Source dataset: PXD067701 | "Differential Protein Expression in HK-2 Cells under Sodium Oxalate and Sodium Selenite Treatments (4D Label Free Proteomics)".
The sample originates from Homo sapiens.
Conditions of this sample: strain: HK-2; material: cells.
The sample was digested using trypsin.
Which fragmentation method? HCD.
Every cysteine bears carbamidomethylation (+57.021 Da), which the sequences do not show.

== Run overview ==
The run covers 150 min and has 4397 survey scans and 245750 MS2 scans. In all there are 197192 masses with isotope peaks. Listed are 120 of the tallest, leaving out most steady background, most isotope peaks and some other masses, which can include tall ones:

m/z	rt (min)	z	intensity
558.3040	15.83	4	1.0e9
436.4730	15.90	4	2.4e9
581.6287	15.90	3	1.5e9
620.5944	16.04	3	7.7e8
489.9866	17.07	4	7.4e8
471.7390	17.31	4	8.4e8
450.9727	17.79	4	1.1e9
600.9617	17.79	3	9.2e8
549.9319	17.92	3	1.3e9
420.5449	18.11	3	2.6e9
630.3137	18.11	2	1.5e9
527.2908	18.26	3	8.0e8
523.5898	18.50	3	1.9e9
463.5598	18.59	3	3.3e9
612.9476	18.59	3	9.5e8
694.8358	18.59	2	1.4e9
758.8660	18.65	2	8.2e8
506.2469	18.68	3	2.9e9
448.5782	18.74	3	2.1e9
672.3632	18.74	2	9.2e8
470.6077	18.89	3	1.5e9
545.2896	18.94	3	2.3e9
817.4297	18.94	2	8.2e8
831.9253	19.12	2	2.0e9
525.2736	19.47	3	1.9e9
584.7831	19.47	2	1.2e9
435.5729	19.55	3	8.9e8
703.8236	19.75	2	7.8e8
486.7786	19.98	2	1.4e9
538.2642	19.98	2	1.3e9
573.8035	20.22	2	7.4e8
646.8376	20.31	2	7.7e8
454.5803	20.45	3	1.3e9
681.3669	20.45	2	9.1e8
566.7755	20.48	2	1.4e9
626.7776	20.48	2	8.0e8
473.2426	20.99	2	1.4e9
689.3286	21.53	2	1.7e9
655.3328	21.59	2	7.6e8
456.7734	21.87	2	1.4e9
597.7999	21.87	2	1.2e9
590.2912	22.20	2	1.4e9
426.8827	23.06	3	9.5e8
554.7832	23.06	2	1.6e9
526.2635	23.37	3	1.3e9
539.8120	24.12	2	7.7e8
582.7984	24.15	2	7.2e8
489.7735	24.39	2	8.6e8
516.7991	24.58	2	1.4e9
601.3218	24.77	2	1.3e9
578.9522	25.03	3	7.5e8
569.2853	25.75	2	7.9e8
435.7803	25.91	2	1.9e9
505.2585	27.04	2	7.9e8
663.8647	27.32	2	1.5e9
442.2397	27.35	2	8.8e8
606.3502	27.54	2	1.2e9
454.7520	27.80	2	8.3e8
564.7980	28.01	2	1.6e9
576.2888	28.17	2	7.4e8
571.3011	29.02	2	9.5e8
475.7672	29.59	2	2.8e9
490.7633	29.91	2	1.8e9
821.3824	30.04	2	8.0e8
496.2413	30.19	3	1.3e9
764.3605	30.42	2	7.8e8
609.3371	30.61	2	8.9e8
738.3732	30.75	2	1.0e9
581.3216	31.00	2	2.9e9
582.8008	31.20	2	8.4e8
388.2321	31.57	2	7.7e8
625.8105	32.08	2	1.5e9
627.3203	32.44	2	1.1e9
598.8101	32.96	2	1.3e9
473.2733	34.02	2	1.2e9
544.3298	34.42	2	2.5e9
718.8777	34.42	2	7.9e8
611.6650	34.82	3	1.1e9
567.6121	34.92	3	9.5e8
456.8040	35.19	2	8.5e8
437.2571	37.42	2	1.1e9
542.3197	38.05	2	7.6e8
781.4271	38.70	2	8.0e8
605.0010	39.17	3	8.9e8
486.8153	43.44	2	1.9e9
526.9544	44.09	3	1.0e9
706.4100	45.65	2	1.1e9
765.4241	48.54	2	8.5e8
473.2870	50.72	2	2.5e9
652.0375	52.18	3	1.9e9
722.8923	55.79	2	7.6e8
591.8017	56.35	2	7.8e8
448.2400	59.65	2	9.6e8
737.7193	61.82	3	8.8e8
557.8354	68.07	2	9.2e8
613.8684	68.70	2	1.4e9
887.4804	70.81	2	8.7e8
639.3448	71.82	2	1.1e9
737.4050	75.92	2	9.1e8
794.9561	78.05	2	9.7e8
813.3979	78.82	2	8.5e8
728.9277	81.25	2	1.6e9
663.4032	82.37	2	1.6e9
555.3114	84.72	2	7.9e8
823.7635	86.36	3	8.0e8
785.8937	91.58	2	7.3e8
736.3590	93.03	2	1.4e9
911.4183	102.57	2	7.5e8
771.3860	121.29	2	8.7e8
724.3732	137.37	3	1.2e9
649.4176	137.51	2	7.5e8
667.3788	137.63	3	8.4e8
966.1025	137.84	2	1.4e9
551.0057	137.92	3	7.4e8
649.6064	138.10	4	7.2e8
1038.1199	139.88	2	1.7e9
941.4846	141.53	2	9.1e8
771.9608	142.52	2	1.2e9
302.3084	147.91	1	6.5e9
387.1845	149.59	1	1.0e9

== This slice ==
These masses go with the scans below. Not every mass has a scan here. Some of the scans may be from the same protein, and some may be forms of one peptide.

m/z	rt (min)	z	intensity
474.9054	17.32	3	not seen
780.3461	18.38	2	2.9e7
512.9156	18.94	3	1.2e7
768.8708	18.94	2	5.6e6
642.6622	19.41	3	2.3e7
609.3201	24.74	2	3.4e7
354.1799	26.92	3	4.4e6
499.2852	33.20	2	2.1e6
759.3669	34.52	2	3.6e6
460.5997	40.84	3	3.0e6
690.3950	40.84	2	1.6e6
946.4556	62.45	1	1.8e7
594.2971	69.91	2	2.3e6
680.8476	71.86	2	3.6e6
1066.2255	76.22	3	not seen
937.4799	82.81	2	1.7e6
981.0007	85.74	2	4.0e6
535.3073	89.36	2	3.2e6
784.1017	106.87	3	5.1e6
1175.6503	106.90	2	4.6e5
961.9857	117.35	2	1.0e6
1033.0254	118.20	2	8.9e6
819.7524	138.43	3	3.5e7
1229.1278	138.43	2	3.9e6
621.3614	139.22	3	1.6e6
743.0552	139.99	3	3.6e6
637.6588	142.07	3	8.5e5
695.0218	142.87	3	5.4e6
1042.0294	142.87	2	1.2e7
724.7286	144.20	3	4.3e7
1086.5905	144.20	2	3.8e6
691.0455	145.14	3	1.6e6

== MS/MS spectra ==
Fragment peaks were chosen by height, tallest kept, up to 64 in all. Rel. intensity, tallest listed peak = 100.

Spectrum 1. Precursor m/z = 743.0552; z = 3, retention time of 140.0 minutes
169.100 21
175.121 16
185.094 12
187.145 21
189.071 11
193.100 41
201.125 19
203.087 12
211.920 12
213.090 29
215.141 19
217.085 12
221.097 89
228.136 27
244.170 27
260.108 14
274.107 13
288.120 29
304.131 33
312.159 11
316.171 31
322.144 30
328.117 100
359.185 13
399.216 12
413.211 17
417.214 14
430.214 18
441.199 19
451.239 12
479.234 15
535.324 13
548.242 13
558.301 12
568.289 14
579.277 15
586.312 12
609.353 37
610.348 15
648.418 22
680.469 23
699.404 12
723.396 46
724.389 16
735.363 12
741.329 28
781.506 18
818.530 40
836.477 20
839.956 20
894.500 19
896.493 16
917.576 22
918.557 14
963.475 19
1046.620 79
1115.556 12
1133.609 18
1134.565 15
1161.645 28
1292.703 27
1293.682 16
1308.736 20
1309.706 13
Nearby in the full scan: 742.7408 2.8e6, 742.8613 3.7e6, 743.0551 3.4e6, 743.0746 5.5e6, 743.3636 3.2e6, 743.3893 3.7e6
Fragment annotation:
| m/z | ion |
|---|---|
| 175.121 | y1 |
| 185.094 | a2 |
| 213.090 | b2 |
| 316.171 | internal PAF |
| 328.117 | b3 |
| 399.216 | y3 |
| 441.199 | b4 |
| 479.234 | internal PAFY |
| 609.353 | y5 |
| 648.418 | internal PLINPI |
| 723.396 | y6 |
| 741.329 | internal PAFYFD |
| 836.477 | y7 |
| 1046.620 | y9 |
| 1161.645 | y10 |
| 1308.736 | y11 |
Match: DPDLPAFYFDPLINPISHR
Estimated confidence: confident, 99%

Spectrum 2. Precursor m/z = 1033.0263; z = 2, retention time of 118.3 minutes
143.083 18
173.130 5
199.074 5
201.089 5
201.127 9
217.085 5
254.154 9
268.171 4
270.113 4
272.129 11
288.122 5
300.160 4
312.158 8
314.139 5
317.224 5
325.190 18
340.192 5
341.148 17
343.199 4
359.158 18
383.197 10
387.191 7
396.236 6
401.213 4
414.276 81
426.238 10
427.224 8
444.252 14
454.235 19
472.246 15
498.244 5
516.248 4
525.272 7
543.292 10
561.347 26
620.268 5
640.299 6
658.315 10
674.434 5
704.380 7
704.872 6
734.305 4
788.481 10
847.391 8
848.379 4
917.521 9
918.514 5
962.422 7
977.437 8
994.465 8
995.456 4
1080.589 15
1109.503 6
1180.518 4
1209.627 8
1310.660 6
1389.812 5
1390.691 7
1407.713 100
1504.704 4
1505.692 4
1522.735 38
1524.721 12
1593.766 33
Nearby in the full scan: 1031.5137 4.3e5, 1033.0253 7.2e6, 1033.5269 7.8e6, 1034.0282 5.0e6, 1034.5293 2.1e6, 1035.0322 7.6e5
Fragment annotation:
| m/z | ion |
|---|---|
| 143.083 | b2 |
| 173.130 | internal SL-CO |
| 199.074 | internal ES-H2O |
| 201.089 | internal AE |
| 201.127 | internal SL |
| 217.085 | internal ES |
| 268.171 | internal PGL |
| 270.113 | internal AES-H2O |
| 272.129 | b3 |
| 288.122 | internal AES |
| 300.160 | internal LAD |
| 314.139 | internal DPT |
| 317.224 | y3 |
| 341.148 | b4-H2O |
| 359.158 | b4 |
| 387.191 | internal SLAD |
| 414.276 | y4 |
| 444.252 | a5 |
| 454.235 | b5-H2O |
| 472.246 | b5 |
| 525.272 | b6-H2O |
| 543.292 | b6 |
| 561.347 | y5 |
| 620.268 | internal PTEYE |
| 640.299 | b7-H2O |
| 658.315 | b7 |
| 674.434 | y6 |
| 704.380 | y12²⁺ |
| 734.305 | internal PTEYEN |
| 788.481 | y7 |
| 917.521 | y8 |
| 1080.589 | y9 |
| 1209.627 | y10 |
| 1310.660 | y11 |
| 1390.691 | y12-NH3 |
| 1407.713 | y12 |
| 1504.704 | b14 |
| 1522.735 | y13 |
| 1593.766 | y14 |
Match: AAESLADPTEYENLFPGLK
Estimated confidence: confident, 99%

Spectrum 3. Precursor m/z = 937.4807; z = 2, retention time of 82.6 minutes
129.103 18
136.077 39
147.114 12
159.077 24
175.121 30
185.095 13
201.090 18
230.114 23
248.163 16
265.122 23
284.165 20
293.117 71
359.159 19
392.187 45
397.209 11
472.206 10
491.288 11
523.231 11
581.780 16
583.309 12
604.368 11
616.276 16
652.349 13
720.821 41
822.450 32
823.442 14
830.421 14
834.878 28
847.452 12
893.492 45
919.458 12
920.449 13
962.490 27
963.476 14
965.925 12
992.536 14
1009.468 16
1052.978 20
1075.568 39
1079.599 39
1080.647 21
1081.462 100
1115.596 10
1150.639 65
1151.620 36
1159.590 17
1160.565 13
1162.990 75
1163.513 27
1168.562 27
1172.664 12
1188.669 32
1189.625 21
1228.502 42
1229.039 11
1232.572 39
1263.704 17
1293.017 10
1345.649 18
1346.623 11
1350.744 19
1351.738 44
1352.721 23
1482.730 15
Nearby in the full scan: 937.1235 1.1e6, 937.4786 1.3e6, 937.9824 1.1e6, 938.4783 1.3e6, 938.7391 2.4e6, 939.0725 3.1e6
Fragment annotation:
| m/z | ion |
|---|---|
| 129.103 | y1-H2O |
| 136.077 | imm. Y |
| 147.114 | y1 |
| 284.165 | b3-H2O |
| 397.209 | y3 |
| 583.309 | y5 |
| 1345.649 | y11 |
Match: VTTVQWENSFVSVYSK
Estimated confidence: possible, 40%

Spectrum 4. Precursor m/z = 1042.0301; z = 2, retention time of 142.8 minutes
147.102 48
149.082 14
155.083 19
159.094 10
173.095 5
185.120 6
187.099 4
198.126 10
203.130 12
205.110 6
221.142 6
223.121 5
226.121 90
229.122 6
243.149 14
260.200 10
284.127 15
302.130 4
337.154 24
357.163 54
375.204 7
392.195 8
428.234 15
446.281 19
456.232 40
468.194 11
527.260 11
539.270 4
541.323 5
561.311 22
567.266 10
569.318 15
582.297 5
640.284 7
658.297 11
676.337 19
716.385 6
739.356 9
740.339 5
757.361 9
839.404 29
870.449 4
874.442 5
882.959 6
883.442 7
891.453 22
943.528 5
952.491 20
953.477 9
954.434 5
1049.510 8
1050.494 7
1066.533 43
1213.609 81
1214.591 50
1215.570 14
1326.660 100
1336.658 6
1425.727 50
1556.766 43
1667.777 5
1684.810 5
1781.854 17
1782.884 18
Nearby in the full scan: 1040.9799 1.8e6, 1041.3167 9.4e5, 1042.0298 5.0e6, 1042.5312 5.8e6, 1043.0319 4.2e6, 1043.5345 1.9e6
Fragment annotation:
| m/z | ion |
|---|---|
| 155.083 | b2-H2O |
| 159.094 | imm. W |
| 173.095 | b2 |
| 198.126 | internal PQ-CO |
| 226.121 | internal PQ |
| 260.200 | y2 |
| 284.127 | b3-H2O |
| 302.130 | b3 |
| 357.163 | internal PQM |
| 446.281 | y3 |
| 456.232 | internal PQMV |
| 527.260 | b5 |
| 561.311 | y4 |
| 569.318 | internal PQMVL |
| 640.284 | b6-H2O |
| 658.297 | b6 |
| 676.337 | y5 |
| 716.385 | internal PQMVLF |
| 739.356 | b7-H2O |
| 740.339 | b7-NH3 |
| 757.361 | b7 |
| 839.404 | y6 |
| 870.449 | b8 |
| 882.959 | y14-NH3²⁺ |
| 891.453 | y14²⁺ |
| 952.491 | y7 |
| 1049.510 | y8-NH3 |
| 1066.533 | y8 |
| 1213.609 | y9 |
| 1326.660 | y10 |
| 1425.727 | y11 |
| 1556.766 | y12 |
Match: ATEPQMVLFNLYDDWLK
Estimated confidence: confident, 99%

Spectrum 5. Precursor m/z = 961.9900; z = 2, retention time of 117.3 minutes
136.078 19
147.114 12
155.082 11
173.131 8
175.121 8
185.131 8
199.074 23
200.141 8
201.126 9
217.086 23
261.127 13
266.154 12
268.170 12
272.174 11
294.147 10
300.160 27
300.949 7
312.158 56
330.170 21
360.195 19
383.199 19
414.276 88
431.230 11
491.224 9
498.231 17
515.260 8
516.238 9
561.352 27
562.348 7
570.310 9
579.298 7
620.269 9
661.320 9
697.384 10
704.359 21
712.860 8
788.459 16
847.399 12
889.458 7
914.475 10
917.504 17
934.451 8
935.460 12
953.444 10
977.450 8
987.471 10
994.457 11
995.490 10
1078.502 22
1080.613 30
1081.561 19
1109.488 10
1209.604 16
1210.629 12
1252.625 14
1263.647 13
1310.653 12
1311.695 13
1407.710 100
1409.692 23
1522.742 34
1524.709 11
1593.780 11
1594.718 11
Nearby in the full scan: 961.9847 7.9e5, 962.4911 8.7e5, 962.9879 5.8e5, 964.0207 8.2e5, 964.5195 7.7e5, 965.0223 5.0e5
Against scan 2, the neutral mass is about 142.07 Da lighter. The peaks in common include scan 2's y4, y8, y10, y11, y12, y13 and y14. Moved by the same mass: that scan's b4 to 217.086 (b2 here), b5 to 330.170 (b3 here), b7 to 516.238 (b5 here).
Fragment annotation:
| m/z | ion |
|---|---|
| 136.078 | imm. Y |
| 147.114 | y1 |
| 155.082 | internal PG |
| 199.074 | b2-H2O |
| 217.086 | b2 |
| 312.158 | b3-H2O |
| 330.170 | b3 |
| 383.199 | b4-H2O |
| 414.276 | y4 |
| 516.238 | b5 |
| 704.359 | y12²⁺ |
| 788.459 | y7 |
| 917.504 | y8 |
| 953.444 | precursor-NH3²⁺ |
| 1209.604 | y10 |
| 1310.653 | y11 |
| 1407.710 | y12 |
| 1522.742 | y13 |
| 1593.780 | y14 |
Match: ESLADPTEYENLFPGLK
Estimated confidence: confident, 99%

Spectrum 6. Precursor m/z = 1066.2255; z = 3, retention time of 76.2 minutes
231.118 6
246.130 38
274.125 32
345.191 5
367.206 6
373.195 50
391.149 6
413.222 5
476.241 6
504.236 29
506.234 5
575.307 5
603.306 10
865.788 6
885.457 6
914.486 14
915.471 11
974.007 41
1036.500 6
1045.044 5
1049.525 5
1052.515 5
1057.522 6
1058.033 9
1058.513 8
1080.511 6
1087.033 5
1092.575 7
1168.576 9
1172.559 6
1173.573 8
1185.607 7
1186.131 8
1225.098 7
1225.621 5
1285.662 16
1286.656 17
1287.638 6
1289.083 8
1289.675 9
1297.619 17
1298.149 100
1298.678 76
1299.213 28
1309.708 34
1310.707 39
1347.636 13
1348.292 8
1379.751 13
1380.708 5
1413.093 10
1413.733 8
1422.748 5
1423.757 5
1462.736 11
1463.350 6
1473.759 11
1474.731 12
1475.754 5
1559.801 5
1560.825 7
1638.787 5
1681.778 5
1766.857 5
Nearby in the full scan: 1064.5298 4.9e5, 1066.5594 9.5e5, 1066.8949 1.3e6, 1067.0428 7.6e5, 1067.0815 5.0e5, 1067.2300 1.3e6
Fragment annotation:
| m/z | ion |
|---|---|
| 246.130 | a2 |
| 274.125 | b2 |
| 345.191 | y5²⁺ |
| 373.195 | b3 |
| 476.241 | a4 |
| 504.236 | b4 |
| 575.307 | a5 |
| 603.306 | b5 |
| 914.486 | y7 |
| 1172.559 | b10 |
| 1309.708 | y11 |
| 1310.707 | y11 isotope |
Match: CIVMVPQWGTHQTVHLPGQLPQHEYLK
Estimated confidence: probable, 90%

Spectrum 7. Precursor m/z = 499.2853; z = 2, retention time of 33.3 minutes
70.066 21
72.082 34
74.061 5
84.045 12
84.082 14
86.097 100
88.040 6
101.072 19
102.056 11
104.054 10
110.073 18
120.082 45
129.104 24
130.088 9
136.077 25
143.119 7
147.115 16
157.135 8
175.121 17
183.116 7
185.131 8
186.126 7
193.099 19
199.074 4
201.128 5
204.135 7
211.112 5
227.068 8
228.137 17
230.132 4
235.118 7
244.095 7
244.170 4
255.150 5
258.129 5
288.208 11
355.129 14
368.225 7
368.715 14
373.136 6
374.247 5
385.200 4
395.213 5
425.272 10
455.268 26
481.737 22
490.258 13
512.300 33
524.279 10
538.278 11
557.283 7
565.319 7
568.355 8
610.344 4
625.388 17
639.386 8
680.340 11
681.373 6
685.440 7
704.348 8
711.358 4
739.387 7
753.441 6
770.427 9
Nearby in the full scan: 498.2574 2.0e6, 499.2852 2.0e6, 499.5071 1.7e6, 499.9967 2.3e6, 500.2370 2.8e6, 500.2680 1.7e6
Fragment annotation:
| m/z | ion |
|---|---|
| 70.066 | imm. P |
| 84.082 | imm. K-NH3 |
| 86.097 | imm. L/I |
| 104.054 | imm. M |
| 129.104 | y1-H2O |
| 130.088 | y1-NH3 |
| 147.115 | y1 |
| 211.112 | b2-NH3 |
| 228.137 | b2 |
| 244.170 | y2 |
| 455.268 | y5 |
| 568.355 | y6 |
| 639.386 | y7 |
| 770.427 | y8 |
Match: LNMAIPGGPK
Estimated confidence: confident, 99%

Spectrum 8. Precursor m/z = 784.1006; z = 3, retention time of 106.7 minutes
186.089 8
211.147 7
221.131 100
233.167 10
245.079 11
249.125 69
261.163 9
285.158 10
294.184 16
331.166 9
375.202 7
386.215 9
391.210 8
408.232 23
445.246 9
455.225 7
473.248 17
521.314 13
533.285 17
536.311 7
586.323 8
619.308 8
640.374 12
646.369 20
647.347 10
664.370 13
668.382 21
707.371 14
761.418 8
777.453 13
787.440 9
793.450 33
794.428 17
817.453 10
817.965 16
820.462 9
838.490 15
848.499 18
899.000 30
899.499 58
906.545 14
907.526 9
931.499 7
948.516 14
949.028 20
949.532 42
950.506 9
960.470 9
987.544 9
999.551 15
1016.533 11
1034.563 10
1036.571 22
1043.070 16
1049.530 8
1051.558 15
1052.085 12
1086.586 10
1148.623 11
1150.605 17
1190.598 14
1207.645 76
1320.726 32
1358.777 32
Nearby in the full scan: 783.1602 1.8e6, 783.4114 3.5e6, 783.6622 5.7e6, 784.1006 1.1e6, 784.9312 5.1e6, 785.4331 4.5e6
Fragment annotation:
| m/z | ion |
|---|---|
| 221.131 | a2 |
| 249.125 | b2 |
| 285.158 | internal GNL |
| 375.202 | internal IFN |
| 386.215 | y3 |
| 408.232 | internal FIF |
| 445.246 | y7-NH3²⁺ |
| 521.314 | internal IFIF |
| 533.285 | y4 |
| 646.369 | y5 |
| 793.450 | y6 |
| 949.532 | y17-H2O²⁺ |
| 1034.563 | y9 |
| 1043.070 | y19-NH3²⁺ |
| 1051.558 | y19²⁺ |
| 1148.623 | y10 |
| 1358.777 | y12 |
Match: TFEGNLTTKPINGAIFIFNPR
Estimated confidence: probable, 90%

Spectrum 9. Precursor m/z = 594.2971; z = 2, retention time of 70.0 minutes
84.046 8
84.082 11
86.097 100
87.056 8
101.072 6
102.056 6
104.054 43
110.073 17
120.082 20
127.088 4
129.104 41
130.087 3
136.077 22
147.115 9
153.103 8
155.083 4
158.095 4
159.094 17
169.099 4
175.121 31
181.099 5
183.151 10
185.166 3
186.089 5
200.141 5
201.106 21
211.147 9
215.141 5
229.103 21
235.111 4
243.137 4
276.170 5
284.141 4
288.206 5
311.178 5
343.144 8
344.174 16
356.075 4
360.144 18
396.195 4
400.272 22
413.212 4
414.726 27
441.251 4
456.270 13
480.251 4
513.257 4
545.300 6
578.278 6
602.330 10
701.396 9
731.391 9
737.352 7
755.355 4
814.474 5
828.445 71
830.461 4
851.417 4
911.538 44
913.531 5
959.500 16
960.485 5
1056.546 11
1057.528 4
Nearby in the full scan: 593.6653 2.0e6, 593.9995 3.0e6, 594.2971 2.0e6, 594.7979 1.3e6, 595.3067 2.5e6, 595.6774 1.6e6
Fragment annotation:
| m/z | ion |
|---|---|
| 84.046 | imm. E-H2O |
| 86.097 | imm. L/I |
| 101.072 | imm. Q |
| 102.056 | imm. E |
| 104.054 | imm. M |
| 158.095 | y1-NH3 |
| 159.094 | imm. W |
| 175.121 | y1 |
| 201.106 | a2 |
| 229.103 | b2 |
| 284.141 | internal PW |
| 288.206 | y2 |
| 360.144 | b3 |
| 414.726 | y6²⁺ |
| 480.251 | y7²⁺ |
| 731.391 | y5 |
| 828.445 | y6 |
| 1056.546 | y8 |
Match: MPMPWEQIR
Estimated confidence: confident, 99%

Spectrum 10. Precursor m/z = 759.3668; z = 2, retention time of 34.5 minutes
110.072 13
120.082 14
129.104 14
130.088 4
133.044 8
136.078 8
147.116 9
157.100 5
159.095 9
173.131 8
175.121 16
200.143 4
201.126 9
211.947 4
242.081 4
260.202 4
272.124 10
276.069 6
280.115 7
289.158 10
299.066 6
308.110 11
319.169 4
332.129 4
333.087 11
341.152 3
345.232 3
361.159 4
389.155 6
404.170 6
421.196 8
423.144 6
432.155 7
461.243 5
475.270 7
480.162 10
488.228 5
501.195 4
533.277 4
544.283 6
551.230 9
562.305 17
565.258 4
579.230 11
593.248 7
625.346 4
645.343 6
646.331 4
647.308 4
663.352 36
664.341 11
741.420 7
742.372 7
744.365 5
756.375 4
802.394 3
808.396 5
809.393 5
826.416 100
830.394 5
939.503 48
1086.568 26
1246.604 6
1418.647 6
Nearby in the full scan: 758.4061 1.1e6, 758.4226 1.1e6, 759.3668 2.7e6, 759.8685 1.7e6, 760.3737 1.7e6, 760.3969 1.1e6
Fragment annotation:
| m/z | ion |
|---|---|
| 120.082 | imm. F |
| 129.104 | a2 |
| 133.044 | imm. C(cam) |
| 136.078 | imm. Y |
| 157.100 | b2 |
| 175.121 | y1 |
| 272.124 | b3 |
| 276.069 | internal DC |
| 280.115 | internal CF-CO |
| 308.110 | internal CF |
| 421.196 | internal CFI |
| 432.155 | b4 |
| 461.243 | y8-H2O²⁺ |
| 475.270 | y4 |
| 480.162 | internal GDCF |
| 544.283 | y5-H2O |
| 562.305 | y5 |
| 579.230 | b5 |
| 645.343 | y6-H2O |
| 646.331 | y6-NH3 |
| 663.352 | y6 |
| 808.396 | y7-H2O |
| 809.393 | y7-NH3 |
| 826.416 | y7 |
| 939.503 | y8 |
| 1086.568 | y9 |
| 1246.604 | y10 |
| 1418.647 | y12 |
Match: VGDCFIYTSSVNR
Estimated confidence: confident, 99%

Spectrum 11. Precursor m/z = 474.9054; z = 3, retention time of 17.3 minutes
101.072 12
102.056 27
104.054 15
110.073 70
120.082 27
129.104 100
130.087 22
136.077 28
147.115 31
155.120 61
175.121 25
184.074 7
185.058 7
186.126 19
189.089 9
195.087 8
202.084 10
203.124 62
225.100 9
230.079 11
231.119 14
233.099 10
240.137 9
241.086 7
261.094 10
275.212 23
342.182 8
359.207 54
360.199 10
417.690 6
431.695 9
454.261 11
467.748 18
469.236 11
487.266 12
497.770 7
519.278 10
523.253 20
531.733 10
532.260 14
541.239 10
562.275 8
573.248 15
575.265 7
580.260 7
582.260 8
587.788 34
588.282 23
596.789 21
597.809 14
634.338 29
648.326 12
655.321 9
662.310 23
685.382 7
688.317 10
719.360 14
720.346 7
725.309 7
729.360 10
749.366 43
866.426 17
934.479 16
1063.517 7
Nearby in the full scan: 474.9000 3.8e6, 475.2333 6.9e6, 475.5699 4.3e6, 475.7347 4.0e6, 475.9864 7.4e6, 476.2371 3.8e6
Fragment annotation:
| m/z | ion |
|---|---|
| 101.072 | imm. Q |
| 102.056 | imm. E |
| 104.054 | imm. M |
| 120.082 | imm. F |
| 175.121 | y1 |
| 203.124 | a2 |
| 231.119 | b2 |
| 342.182 | y3-NH3 |
| 359.207 | y3 |
| 467.748 | y8²⁺ |
| 487.266 | y4 |
| 532.260 | y9²⁺ |
| 587.788 | y10-H2O²⁺ |
| 588.282 | y10-NH3²⁺ |
| 596.789 | y10²⁺ |
| 634.338 | y5 |
| 662.310 | y11²⁺ |
| 749.366 | y6 |
| 934.479 | y8 |
| 1063.517 | y9 |
Match: VMEEGKDFQPSR
Estimated confidence: probable, 90%

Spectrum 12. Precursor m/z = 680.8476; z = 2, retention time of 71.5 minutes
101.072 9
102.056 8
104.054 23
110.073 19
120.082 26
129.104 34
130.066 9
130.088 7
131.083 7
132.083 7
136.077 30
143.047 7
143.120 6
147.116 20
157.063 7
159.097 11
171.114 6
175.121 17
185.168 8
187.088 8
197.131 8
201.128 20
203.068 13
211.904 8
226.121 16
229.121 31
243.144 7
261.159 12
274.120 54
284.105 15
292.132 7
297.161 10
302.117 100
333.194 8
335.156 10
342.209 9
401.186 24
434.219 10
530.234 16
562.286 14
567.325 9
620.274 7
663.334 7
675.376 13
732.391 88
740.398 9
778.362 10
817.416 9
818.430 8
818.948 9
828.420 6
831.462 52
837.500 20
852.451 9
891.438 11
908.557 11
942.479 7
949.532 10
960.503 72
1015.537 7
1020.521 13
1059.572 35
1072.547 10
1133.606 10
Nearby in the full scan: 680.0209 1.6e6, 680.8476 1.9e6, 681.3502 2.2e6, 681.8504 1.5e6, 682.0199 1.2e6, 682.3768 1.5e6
Fragment annotation:
| m/z | ion |
|---|---|
| 101.072 | imm. Q |
| 102.056 | imm. E |
| 143.120 | internal GL-CO |
| 171.114 | internal GL |
| 175.121 | y1 |
| 229.121 | internal VE |
| 274.120 | a2 |
| 284.105 | b2-H2O |
| 302.117 | b2 |
| 335.156 | y2 |
| 401.186 | b3 |
| 434.219 | y3 |
| 530.234 | b4 |
| 562.286 | y4 |
| 675.376 | y5 |
| 732.391 | y6 |
| 831.462 | y7 |
| 960.503 | y8 |
| 1059.572 | y9 |
Match: DWVEVGLQVCR
Estimated confidence: confident, 99%

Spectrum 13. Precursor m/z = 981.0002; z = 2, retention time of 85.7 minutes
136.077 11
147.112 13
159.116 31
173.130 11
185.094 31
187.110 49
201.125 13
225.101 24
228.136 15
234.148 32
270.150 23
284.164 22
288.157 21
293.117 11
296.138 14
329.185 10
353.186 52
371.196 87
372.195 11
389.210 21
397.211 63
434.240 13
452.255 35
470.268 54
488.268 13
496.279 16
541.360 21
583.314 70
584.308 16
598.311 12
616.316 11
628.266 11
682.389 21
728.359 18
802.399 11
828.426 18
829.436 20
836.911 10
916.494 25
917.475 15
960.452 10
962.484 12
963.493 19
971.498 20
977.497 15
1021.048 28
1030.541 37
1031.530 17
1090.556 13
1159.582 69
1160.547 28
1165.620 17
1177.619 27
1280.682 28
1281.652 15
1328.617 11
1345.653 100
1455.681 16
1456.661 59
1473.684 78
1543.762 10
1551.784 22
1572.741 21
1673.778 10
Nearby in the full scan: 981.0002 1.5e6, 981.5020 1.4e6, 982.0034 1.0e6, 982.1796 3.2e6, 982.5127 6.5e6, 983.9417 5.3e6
Fragment annotation:
| m/z | ion |
|---|---|
| 136.077 | imm. Y |
| 147.112 | y1 |
| 159.116 | a2 |
| 173.130 | internal VT-CO |
| 187.110 | b2 |
| 201.125 | internal VT |
| 228.136 | internal VQ |
| 234.148 | y2 |
| 270.150 | b3-H2O |
| 288.157 | b3 |
| 329.185 | internal TVQ |
| 371.196 | b4-H2O |
| 389.210 | b4 |
| 397.211 | y3 |
| 470.268 | b5-H2O |
| 488.268 | b5 |
| 496.279 | y4 |
| 583.314 | y5 |
| 598.311 | b6-H2O |
| 682.389 | y6 |
| 728.359 | y12-H2O²⁺ |
| 802.399 | b7 |
| 828.426 | y14-H2O²⁺ |
| 829.436 | y7 |
| 916.494 | y8 |
| 1030.541 | y9 |
| 1159.582 | y10 |
| 1328.617 | y11-NH3 |
| 1345.653 | y11 |
| 1455.681 | y12-H2O |
| 1456.661 | y12-NH3 |
| 1473.684 | y12 |
| 1572.741 | y13 |
Match: SVTTVQWENSFVSVYSK
Estimated confidence: confident, 99%

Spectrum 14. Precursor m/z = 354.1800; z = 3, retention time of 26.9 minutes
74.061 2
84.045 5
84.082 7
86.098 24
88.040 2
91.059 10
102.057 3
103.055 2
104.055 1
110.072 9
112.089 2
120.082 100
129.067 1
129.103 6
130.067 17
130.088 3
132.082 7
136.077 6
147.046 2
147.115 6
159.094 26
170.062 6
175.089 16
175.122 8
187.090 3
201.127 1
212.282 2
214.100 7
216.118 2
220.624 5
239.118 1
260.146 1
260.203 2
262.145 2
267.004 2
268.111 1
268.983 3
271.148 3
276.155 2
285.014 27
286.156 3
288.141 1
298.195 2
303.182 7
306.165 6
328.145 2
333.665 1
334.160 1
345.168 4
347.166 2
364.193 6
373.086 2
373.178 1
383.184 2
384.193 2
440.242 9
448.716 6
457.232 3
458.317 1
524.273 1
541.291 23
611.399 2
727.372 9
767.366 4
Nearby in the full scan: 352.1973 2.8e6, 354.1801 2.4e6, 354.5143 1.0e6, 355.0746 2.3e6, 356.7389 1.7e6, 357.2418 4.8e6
Fragment annotation:
| m/z | ion |
|---|---|
| 74.061 | imm. T |
| 84.045 | imm. Q-NH3 |
| 110.072 | imm. H |
| 112.089 | imm. R-NH3 |
| 120.082 | imm. F |
| 159.094 | imm. W |
| 175.122 | y1 |
| 220.624 | y3²⁺ |
| 239.118 | internal TH |
| 262.145 | y4-H2O²⁺ |
| 271.148 | y4²⁺ |
| 286.156 | y2-NH3 |
| 303.182 | y2 |
| 306.165 | a2 |
| 334.160 | b2 |
| 364.193 | y5²⁺ |
| 440.242 | y3 |
| 448.716 | y6-NH3²⁺ |
| 457.232 | y6²⁺ |
| 541.291 | y4 |
| 727.372 | y5 |
Match: FWWTHQR
Estimated confidence: confident, 99%

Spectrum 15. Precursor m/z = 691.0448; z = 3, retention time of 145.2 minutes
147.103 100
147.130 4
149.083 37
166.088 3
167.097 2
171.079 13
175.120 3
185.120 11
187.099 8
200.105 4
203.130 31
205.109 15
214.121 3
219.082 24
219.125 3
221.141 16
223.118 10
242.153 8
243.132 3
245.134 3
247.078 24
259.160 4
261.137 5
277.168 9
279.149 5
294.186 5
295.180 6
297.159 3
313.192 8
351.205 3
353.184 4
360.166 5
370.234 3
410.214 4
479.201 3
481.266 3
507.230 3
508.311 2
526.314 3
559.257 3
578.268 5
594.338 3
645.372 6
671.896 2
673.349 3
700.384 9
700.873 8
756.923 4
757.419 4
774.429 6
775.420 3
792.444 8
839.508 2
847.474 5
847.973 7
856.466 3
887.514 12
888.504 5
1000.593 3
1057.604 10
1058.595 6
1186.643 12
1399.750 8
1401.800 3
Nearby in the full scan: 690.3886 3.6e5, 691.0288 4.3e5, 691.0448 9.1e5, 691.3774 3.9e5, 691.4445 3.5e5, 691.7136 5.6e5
Fragment annotation:
| m/z | ion |
|---|---|
| 214.121 | internal GGV |
| 219.082 | a2 |
| 247.078 | b2 |
| 294.186 | y2 |
| 508.311 | y4 |
| 559.257 | b5 |
| 645.372 | y5 |
| 700.384 | y13²⁺ |
| 756.923 | y14²⁺ |
| 757.419 | y14²⁺ isotope |
| 774.429 | y6 |
| 792.444 | y15²⁺ |
| 847.474 | y16-H2O²⁺ |
| 847.973 | y16-NH3²⁺ |
| 856.466 | y16²⁺ |
| 887.514 | y7 |
| 1000.593 | y8 |
| 1057.604 | y9 |
| 1186.643 | y10 |
| 1399.750 | y13 |
Match: DMIQALGGVEGILEHTLFK
Estimated confidence: confident, 99%

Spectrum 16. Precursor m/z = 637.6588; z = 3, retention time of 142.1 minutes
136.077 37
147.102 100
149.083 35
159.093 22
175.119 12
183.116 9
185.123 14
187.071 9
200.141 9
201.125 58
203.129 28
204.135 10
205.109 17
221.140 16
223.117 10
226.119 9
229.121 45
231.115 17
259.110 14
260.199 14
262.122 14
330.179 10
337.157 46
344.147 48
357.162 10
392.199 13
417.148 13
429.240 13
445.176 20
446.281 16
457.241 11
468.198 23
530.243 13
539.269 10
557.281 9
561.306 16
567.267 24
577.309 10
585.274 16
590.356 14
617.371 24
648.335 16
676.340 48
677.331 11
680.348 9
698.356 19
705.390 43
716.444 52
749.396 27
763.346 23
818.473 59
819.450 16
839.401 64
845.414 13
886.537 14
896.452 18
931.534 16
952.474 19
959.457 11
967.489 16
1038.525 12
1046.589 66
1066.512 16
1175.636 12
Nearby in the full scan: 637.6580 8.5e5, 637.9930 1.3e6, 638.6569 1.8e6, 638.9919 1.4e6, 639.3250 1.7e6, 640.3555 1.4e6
Relative to scan 4, this peptide measures about 172.09 Da lighter. Recurring here: scan 4's y2, y3, y4, y5, y6, y7 and y8. Shifted by that mass: scan 4's b7 to 585.274 (b5 here), b8 to 698.356 (b6 here).
Fragment annotation:
| m/z | ion |
|---|---|
| 136.077 | imm. Y |
| 159.093 | imm. W |
| 260.199 | y2 |
| 337.157 | b3-H2O |
| 357.162 | internal PQM |
| 446.281 | y3 |
| 468.198 | b4-H2O |
| 557.281 | a5 |
| 561.306 | y4 |
| 567.267 | b5-H2O |
| 585.274 | b5 |
| 676.340 | y5 |
| 680.348 | b6-H2O |
| 698.356 | b6 |
| 839.401 | y6 |
| 845.414 | b7 |
| 952.474 | y7 |
| 959.457 | b8 |
| 1066.512 | y8 |
Match: EPQMVLFNLYDDWLK
Estimated confidence: confident, 99%

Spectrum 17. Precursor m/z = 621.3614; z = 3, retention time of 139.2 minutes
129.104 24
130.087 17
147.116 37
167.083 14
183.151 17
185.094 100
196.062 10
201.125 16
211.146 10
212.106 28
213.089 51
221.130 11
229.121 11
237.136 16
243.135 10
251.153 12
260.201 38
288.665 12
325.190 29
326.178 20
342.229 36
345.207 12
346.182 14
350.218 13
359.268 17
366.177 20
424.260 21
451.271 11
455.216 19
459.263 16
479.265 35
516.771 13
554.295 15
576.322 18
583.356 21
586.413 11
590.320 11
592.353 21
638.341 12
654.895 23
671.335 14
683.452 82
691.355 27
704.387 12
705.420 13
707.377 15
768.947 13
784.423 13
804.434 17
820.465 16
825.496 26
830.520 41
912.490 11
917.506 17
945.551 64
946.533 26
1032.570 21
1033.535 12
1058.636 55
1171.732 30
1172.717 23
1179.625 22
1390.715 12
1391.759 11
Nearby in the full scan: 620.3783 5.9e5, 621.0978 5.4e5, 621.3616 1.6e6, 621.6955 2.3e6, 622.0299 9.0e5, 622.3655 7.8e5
Fragment annotation:
| m/z | ion |
|---|---|
| 129.104 | y1-H2O |
| 130.087 | y1-NH3 |
| 147.116 | y1 |
| 183.151 | internal PL-CO |
| 185.094 | a2 |
| 201.125 | internal EV-CO |
| 211.146 | internal PL |
| 212.106 | internal PN |
| 213.089 | b2 |
| 229.121 | internal EV |
| 237.136 | internal VH |
| 243.135 | internal LE |
| 251.153 | internal HL |
| 260.201 | y2 |
| 325.190 | internal PNI |
| 326.178 | b3 |
| 342.229 | y6²⁺ |
| 346.182 | b6²⁺ |
| 359.268 | y3 |
| 424.260 | internal PNIV |
| 455.216 | b4 |
| 459.263 | b8²⁺ |
| 479.265 | internal LEVH |
| 516.771 | b9²⁺ |
| 554.295 | b5 |
| 576.322 | internal PLEVH |
| 590.320 | b10²⁺ |
| 654.895 | y11²⁺ |
| 683.452 | y6 |
| 691.355 | b6 |
| 768.947 | y13²⁺ |
| 804.434 | b7 |
| 825.496 | y14²⁺ |
| 830.520 | y7 |
| 917.506 | b8 |
| 945.551 | y8 |
| 1058.636 | y9 |
| 1171.732 | y10 |
| 1179.625 | b10 |
| 1390.715 | b12 |
Match: DPLEVHLLDFPNIVIK
Estimated confidence: confident, 98%

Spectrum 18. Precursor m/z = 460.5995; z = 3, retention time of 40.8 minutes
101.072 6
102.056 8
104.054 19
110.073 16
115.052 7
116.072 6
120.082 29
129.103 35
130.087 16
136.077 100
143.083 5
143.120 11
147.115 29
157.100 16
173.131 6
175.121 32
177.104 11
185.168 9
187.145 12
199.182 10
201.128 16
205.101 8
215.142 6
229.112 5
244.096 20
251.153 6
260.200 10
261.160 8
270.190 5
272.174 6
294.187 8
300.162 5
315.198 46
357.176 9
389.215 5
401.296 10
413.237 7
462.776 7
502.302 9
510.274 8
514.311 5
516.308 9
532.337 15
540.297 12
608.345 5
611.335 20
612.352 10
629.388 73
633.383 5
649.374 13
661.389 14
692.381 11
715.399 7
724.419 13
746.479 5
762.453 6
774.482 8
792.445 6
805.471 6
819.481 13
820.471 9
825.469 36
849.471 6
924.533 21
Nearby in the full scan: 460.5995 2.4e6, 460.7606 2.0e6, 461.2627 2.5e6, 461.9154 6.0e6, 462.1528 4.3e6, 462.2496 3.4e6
Fragment annotation:
| m/z | ion |
|---|---|
| 102.056 | imm. E |
| 110.073 | imm. H |
| 129.103 | a2 |
| 157.100 | b2 |
| 175.121 | y1 |
| 244.096 | internal GGE |
| 300.162 | internal GEI |
| 413.237 | y7²⁺ |
| 462.776 | y8²⁺ |
| 540.297 | y4 |
| 611.335 | y5 |
| 612.352 | y11²⁺ |
| 724.419 | y6 |
| 825.469 | y7 |
| 924.533 | y8 |
Match: VGGEIVTIAHLDR
Estimated confidence: confident, 99%

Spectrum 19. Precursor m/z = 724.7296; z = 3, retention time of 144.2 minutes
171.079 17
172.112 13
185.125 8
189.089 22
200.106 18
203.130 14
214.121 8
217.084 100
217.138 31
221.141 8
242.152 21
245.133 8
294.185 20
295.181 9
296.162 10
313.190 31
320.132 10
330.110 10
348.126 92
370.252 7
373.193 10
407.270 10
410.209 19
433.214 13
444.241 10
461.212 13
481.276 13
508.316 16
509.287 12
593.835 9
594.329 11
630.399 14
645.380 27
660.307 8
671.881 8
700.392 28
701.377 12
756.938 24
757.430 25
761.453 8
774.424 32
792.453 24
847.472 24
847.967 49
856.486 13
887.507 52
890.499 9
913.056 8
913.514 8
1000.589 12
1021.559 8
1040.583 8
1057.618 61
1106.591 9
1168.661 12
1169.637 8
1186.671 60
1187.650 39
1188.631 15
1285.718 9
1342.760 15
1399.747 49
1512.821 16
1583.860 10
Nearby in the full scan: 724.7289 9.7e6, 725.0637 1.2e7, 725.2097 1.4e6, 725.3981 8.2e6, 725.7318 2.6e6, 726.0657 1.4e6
Compared with scan 15, the neutral mass is about 101.05 Da heavier. The peaks in common include scan 15's y6, y7, y8, y9, y13²⁺, y14²⁺, y15²⁺ and y16²⁺. Moved by the same mass: that scan's b2 to 348.126 (b3 here), b5 to 660.307 (b6 here).
Fragment annotation:
| m/z | ion |
|---|---|
| 172.112 | internal QA-CO |
| 189.089 | a2 |
| 200.106 | internal QA |
| 214.121 | internal GGV |
| 217.084 | b2 |
| 217.138 | internal MI-CO |
| 242.152 | internal IQ |
| 245.133 | internal MI |
| 294.185 | y2 |
| 313.190 | internal IQA |
| 320.132 | a3 |
| 348.126 | b3 |
| 373.193 | internal MIQ |
| 407.270 | y3 |
| 433.214 | a4 |
| 461.212 | b4 |
| 508.316 | y4 |
| 593.835 | y10²⁺ |
| 645.380 | y5 |
| 660.307 | b6 |
| 671.881 | y12²⁺ |
| 700.392 | y13²⁺ |
| 756.938 | y14²⁺ |
| 774.424 | y6 |
| 792.453 | y15²⁺ |
| 847.472 | y16-H2O²⁺ |
| 847.967 | y16-NH3²⁺ |
| 856.486 | y16²⁺ |
| 887.507 | y7 |
| 1000.589 | y8 |
| 1040.583 | y9-NH3 |
| 1057.618 | y9 |
| 1168.661 | y10-H2O |
| 1169.637 | y10-NH3 |
| 1186.671 | y10 |
| 1285.718 | y11 |
| 1342.760 | y12 |
Match: TDMIQALGGVEGILEHTLFK
Estimated confidence: confident, 99%

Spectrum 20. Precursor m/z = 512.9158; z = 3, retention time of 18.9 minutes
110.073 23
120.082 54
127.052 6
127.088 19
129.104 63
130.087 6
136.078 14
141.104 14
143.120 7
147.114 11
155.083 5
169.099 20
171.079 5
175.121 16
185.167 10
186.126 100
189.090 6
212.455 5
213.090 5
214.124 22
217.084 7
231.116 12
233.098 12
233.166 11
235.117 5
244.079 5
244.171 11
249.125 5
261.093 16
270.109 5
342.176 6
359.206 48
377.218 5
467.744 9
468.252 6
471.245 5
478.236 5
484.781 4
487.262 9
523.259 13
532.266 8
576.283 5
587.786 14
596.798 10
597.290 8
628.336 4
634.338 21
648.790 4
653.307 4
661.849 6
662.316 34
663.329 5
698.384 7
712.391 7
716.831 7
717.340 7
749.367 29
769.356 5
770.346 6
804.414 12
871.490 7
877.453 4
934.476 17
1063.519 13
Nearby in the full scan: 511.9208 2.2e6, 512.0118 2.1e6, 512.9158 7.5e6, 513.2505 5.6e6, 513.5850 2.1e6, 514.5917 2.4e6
Relative to scan 11, the neutral mass is about 114.03 Da heavier. Recurring here: that scan's y5, y6, y8, y8²⁺, y9, y9²⁺, y10²⁺ and y11²⁺.
Fragment annotation:
| m/z | ion |
|---|---|
| 120.082 | imm. F |
| 175.121 | y1 |
| 186.126 | a2 |
| 214.124 | b2 |
| 231.116 | internal VM |
| 233.098 | internal ME-CO |
| 261.093 | internal ME |
| 342.176 | y3-NH3 |
| 359.206 | y3 |
| 467.744 | y8²⁺ |
| 487.262 | y4 |
| 523.259 | y9-H2O²⁺ |
| 532.266 | y9²⁺ |
| 587.786 | y10-H2O²⁺ |
| 596.798 | y10²⁺ |
| 634.338 | y5 |
| 653.307 | y11-H2O²⁺ |
| 662.316 | y11²⁺ |
| 749.367 | y6 |
| 770.346 | b7-H2O |
| 877.453 | y7 |
| 934.476 | y8 |
| 1063.519 | y9 |
Match: NVMEEGKDFQPSR
Estimated confidence: confident, 99%

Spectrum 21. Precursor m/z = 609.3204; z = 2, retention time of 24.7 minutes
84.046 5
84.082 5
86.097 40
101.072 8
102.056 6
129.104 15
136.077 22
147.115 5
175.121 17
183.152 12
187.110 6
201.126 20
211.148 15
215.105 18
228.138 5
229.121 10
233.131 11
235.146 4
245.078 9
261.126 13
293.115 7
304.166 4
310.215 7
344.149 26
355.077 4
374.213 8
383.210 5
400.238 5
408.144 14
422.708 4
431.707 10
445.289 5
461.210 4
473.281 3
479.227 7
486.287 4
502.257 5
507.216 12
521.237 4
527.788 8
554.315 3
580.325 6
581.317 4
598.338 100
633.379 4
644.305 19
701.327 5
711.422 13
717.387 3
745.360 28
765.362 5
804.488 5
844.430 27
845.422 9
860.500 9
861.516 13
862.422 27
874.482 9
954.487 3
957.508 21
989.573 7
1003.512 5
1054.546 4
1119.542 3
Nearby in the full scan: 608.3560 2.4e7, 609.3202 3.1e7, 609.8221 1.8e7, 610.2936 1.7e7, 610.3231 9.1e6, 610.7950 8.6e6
Fragment annotation:
| m/z | ion |
|---|---|
| 84.046 | imm. E-H2O |
| 86.097 | imm. L/I |
| 102.056 | imm. E |
| 136.077 | imm. Y |
| 175.121 | y1 |
| 233.131 | a2 |
| 261.126 | b2 |
| 304.166 | y2 |
| 310.215 | internal PLV |
| 374.213 | b3 |
| 422.708 | y7²⁺ |
| 445.289 | a4 |
| 473.281 | b4 |
| 527.788 | y9²⁺ |
| 644.305 | y5 |
| 745.360 | y6 |
| 844.430 | y7 |
| 957.508 | y8 |
| 1054.546 | y9 |
Match: YPLVTPNEER
Estimated confidence: confident, 99%

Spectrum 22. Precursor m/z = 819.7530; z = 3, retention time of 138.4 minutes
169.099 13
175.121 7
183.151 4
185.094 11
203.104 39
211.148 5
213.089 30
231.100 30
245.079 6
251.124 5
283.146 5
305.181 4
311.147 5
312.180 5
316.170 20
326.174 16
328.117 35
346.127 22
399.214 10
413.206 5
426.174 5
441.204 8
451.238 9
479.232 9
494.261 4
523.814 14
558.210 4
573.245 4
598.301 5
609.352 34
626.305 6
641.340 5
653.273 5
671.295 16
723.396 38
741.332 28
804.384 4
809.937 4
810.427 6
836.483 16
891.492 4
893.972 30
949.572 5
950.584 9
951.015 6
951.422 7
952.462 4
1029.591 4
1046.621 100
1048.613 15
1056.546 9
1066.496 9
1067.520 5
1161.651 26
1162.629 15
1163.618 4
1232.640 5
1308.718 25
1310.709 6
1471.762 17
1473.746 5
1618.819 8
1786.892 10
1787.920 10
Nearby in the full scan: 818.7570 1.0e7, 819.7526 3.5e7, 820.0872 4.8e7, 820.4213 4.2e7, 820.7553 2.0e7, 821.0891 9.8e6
Compared with scan 1, the neutral mass is about 230.09 Da heavier. Recurring here: that scan's y1, y3, y5, y6, y7, y9, y10 and y11. Moved by the same mass: scan 1's b3 to 558.210 (b5 here), b4 to 671.295 (b6 here).
Fragment annotation:
| m/z | ion |
|---|---|
| 169.099 | internal PA |
| 175.121 | y1 |
| 183.151 | internal LP-CO |
| 203.104 | a2 |
| 211.148 | internal LP |
| 213.089 | b2-H2O |
| 231.100 | b2 |
| 245.079 | internal ED |
| 305.181 | y5²⁺ |
| 312.180 | y2 |
| 316.170 | internal PAF |
| 326.174 | internal PDL |
| 328.117 | b3-H2O |
| 346.127 | b3 |
| 399.214 | y3 |
| 426.174 | internal YFD |
| 441.204 | internal DPDL |
| 479.232 | internal PAFY |
| 523.814 | y9²⁺ |
| 558.210 | b5 |
| 609.352 | y5 |
| 626.305 | internal PAFYF |
| 641.340 | internal PDLPAF |
| 671.295 | b6 |
| 723.396 | y6 |
| 741.332 | internal PAFYFD |
| 809.937 | y13²⁺ |
| 836.483 | y7 |
| 893.972 | y15²⁺ |
| 949.572 | y8 |
| 1029.591 | y9-NH3 |
| 1046.621 | y9 |
| 1161.651 | y10 |
| 1308.718 | y11 |
Match: TEDPDLPAFYFDPLINPISHR
Estimated confidence: confident, 99%

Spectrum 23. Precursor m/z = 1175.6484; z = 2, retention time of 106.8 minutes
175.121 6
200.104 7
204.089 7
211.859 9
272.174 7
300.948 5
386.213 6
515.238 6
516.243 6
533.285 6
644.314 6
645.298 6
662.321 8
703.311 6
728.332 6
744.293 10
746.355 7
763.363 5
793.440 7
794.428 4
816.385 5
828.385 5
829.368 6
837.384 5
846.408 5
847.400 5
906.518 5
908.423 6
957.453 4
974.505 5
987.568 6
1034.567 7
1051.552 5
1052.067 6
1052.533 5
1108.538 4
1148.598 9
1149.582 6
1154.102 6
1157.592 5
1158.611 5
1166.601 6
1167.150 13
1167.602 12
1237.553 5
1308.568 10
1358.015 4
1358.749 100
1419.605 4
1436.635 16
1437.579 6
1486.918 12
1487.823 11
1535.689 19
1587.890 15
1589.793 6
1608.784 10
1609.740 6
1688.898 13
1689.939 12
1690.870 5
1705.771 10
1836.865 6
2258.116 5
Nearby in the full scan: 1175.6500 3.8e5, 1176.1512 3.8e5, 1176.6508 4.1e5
The same neutral mass as scan 8, at another charge and at about the same time. The peaks in common include that scan's y3, y4, y6, y9 and y12.
Fragment annotation:
| m/z | ion |
|---|---|
| 175.121 | y1 |
| 272.174 | y2 |
| 386.213 | y3 |
| 533.285 | y4 |
| 644.314 | b6-H2O |
| 645.298 | b6-NH3 |
| 662.321 | b6 |
| 763.363 | b7 |
| 793.440 | y6 |
| 846.408 | b8-H2O |
| 847.400 | b8-NH3 |
| 906.518 | y7 |
| 974.505 | b9-H2O |
| 1034.567 | y9 |
| 1358.749 | y12 |
| 1587.890 | y14 |
Match: TFEGNLTTKPINGAIFIFNPR
Estimated confidence: confident, 99%

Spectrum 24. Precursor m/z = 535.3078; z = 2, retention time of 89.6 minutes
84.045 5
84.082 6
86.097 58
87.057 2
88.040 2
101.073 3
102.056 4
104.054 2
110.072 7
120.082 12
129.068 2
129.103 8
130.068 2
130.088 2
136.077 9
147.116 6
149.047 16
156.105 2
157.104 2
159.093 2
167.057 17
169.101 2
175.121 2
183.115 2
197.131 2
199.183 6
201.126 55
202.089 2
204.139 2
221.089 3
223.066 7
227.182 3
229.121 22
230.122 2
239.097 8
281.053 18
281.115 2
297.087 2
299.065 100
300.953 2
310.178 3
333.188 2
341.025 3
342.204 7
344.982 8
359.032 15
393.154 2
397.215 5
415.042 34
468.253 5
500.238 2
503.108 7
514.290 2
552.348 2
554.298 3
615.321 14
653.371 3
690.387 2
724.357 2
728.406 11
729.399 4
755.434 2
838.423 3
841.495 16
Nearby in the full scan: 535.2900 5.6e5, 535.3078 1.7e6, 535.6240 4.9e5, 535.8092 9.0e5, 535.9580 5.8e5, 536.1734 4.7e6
Fragment annotation:
| m/z | ion |
|---|---|
| 84.082 | imm. K-NH3 |
| 86.097 | imm. L/I |
| 88.040 | a1 |
| 120.082 | imm. F |
| 129.103 | y1-H2O |
| 130.088 | y1-NH3 |
| 136.077 | imm. Y |
| 147.116 | y1 |
| 201.126 | a2 |
| 229.121 | b2 |
| 230.122 | b2 isotope |
| 310.178 | y2 |
| 342.204 | b3 |
| 397.215 | y3 |
| 468.253 | y4 |
| 615.321 | y5 |
| 728.406 | y6 |
| 841.495 | y7 |
Match: DILLFASYK
Estimated confidence: confident, 99%

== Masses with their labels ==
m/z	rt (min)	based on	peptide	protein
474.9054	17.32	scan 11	VMEEGKDFQPSR	COPB2
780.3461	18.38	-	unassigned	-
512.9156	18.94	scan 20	NVMEEGKDFQPSR	COPB2
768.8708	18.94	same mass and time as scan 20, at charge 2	NVMEEGKDFQPSR	COPB2
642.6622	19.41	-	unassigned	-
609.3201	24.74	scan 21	YPLVTPNEER	COPB2
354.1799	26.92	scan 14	FWWTHQR	PRPF8
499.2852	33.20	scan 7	LNMAIPGGPK	PRPF8
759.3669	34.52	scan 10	VGDCFIYTSSVNR	COPB2
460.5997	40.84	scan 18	VGGEIVTIAHLDR	COPB2
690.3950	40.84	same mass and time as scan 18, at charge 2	VGGEIVTIAHLDR	COPB2
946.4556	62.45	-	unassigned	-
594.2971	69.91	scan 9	MPMPWEQIR	PRPF8
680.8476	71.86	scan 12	DWVEVGLQVCR	PRPF8
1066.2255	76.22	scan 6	CIVMVPQWGTHQTVHLPGQLPQHEYLK	PRPF8
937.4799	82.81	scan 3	VTTVQWENSFVSVYSK (only a guess)	PRPF8, if the peptide is right
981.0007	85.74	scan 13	SVTTVQWENSFVSVYSK	PRPF8
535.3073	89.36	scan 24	DILLFASYK	PRPF8
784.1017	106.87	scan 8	TFEGNLTTKPINGAIFIFNPR	PRPF8
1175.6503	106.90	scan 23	TFEGNLTTKPINGAIFIFNPR	PRPF8
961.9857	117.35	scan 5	ESLADPTEYENLFPGLK	COPB2
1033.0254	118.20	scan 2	AAESLADPTEYENLFPGLK	COPB2
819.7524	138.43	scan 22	TEDPDLPAFYFDPLINPISHR	PRPF8
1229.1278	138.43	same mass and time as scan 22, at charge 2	TEDPDLPAFYFDPLINPISHR	PRPF8
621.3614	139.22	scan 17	DPLEVHLLDFPNIVIK	PRPF8
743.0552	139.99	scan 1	DPDLPAFYFDPLINPISHR	PRPF8
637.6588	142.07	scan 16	EPQMVLFNLYDDWLK	PRPF8
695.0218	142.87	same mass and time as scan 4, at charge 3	ATEPQMVLFNLYDDWLK	PRPF8
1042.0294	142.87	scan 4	ATEPQMVLFNLYDDWLK	PRPF8
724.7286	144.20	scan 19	TDMIQALGGVEGILEHTLFK	PRPF8
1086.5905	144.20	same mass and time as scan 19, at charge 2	TDMIQALGGVEGILEHTLFK	PRPF8
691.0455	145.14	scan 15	DMIQALGGVEGILEHTLFK	PRPF8

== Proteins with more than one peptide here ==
- Scans 1, 4, 6, 7, 8, 9, 12, 13, 14, 15, 16, 17, 19, 22, 23 and 24: 15 peptides of Pre-mRNA-processing-splicing factor 8 (PRPF8, Q6P2Q9). These scans cover residues 106-114, 269-278, 342-362, 488-498, 1164-1180, 1453-1459, 1472-1491, 1628-1636, 1793-1813, 1870-1885, 1909-1925 and 2144-2170 of its 2335 residues. Scan 3 may belong here too.
- Scans 2, 5, 10, 11, 18, 20 and 21: 7 peptides of Coatomer subunit beta' (COPB2, P35606). These scans cover residues 530-542, 547-559, 784-802 and 824-846 of its 906 residues.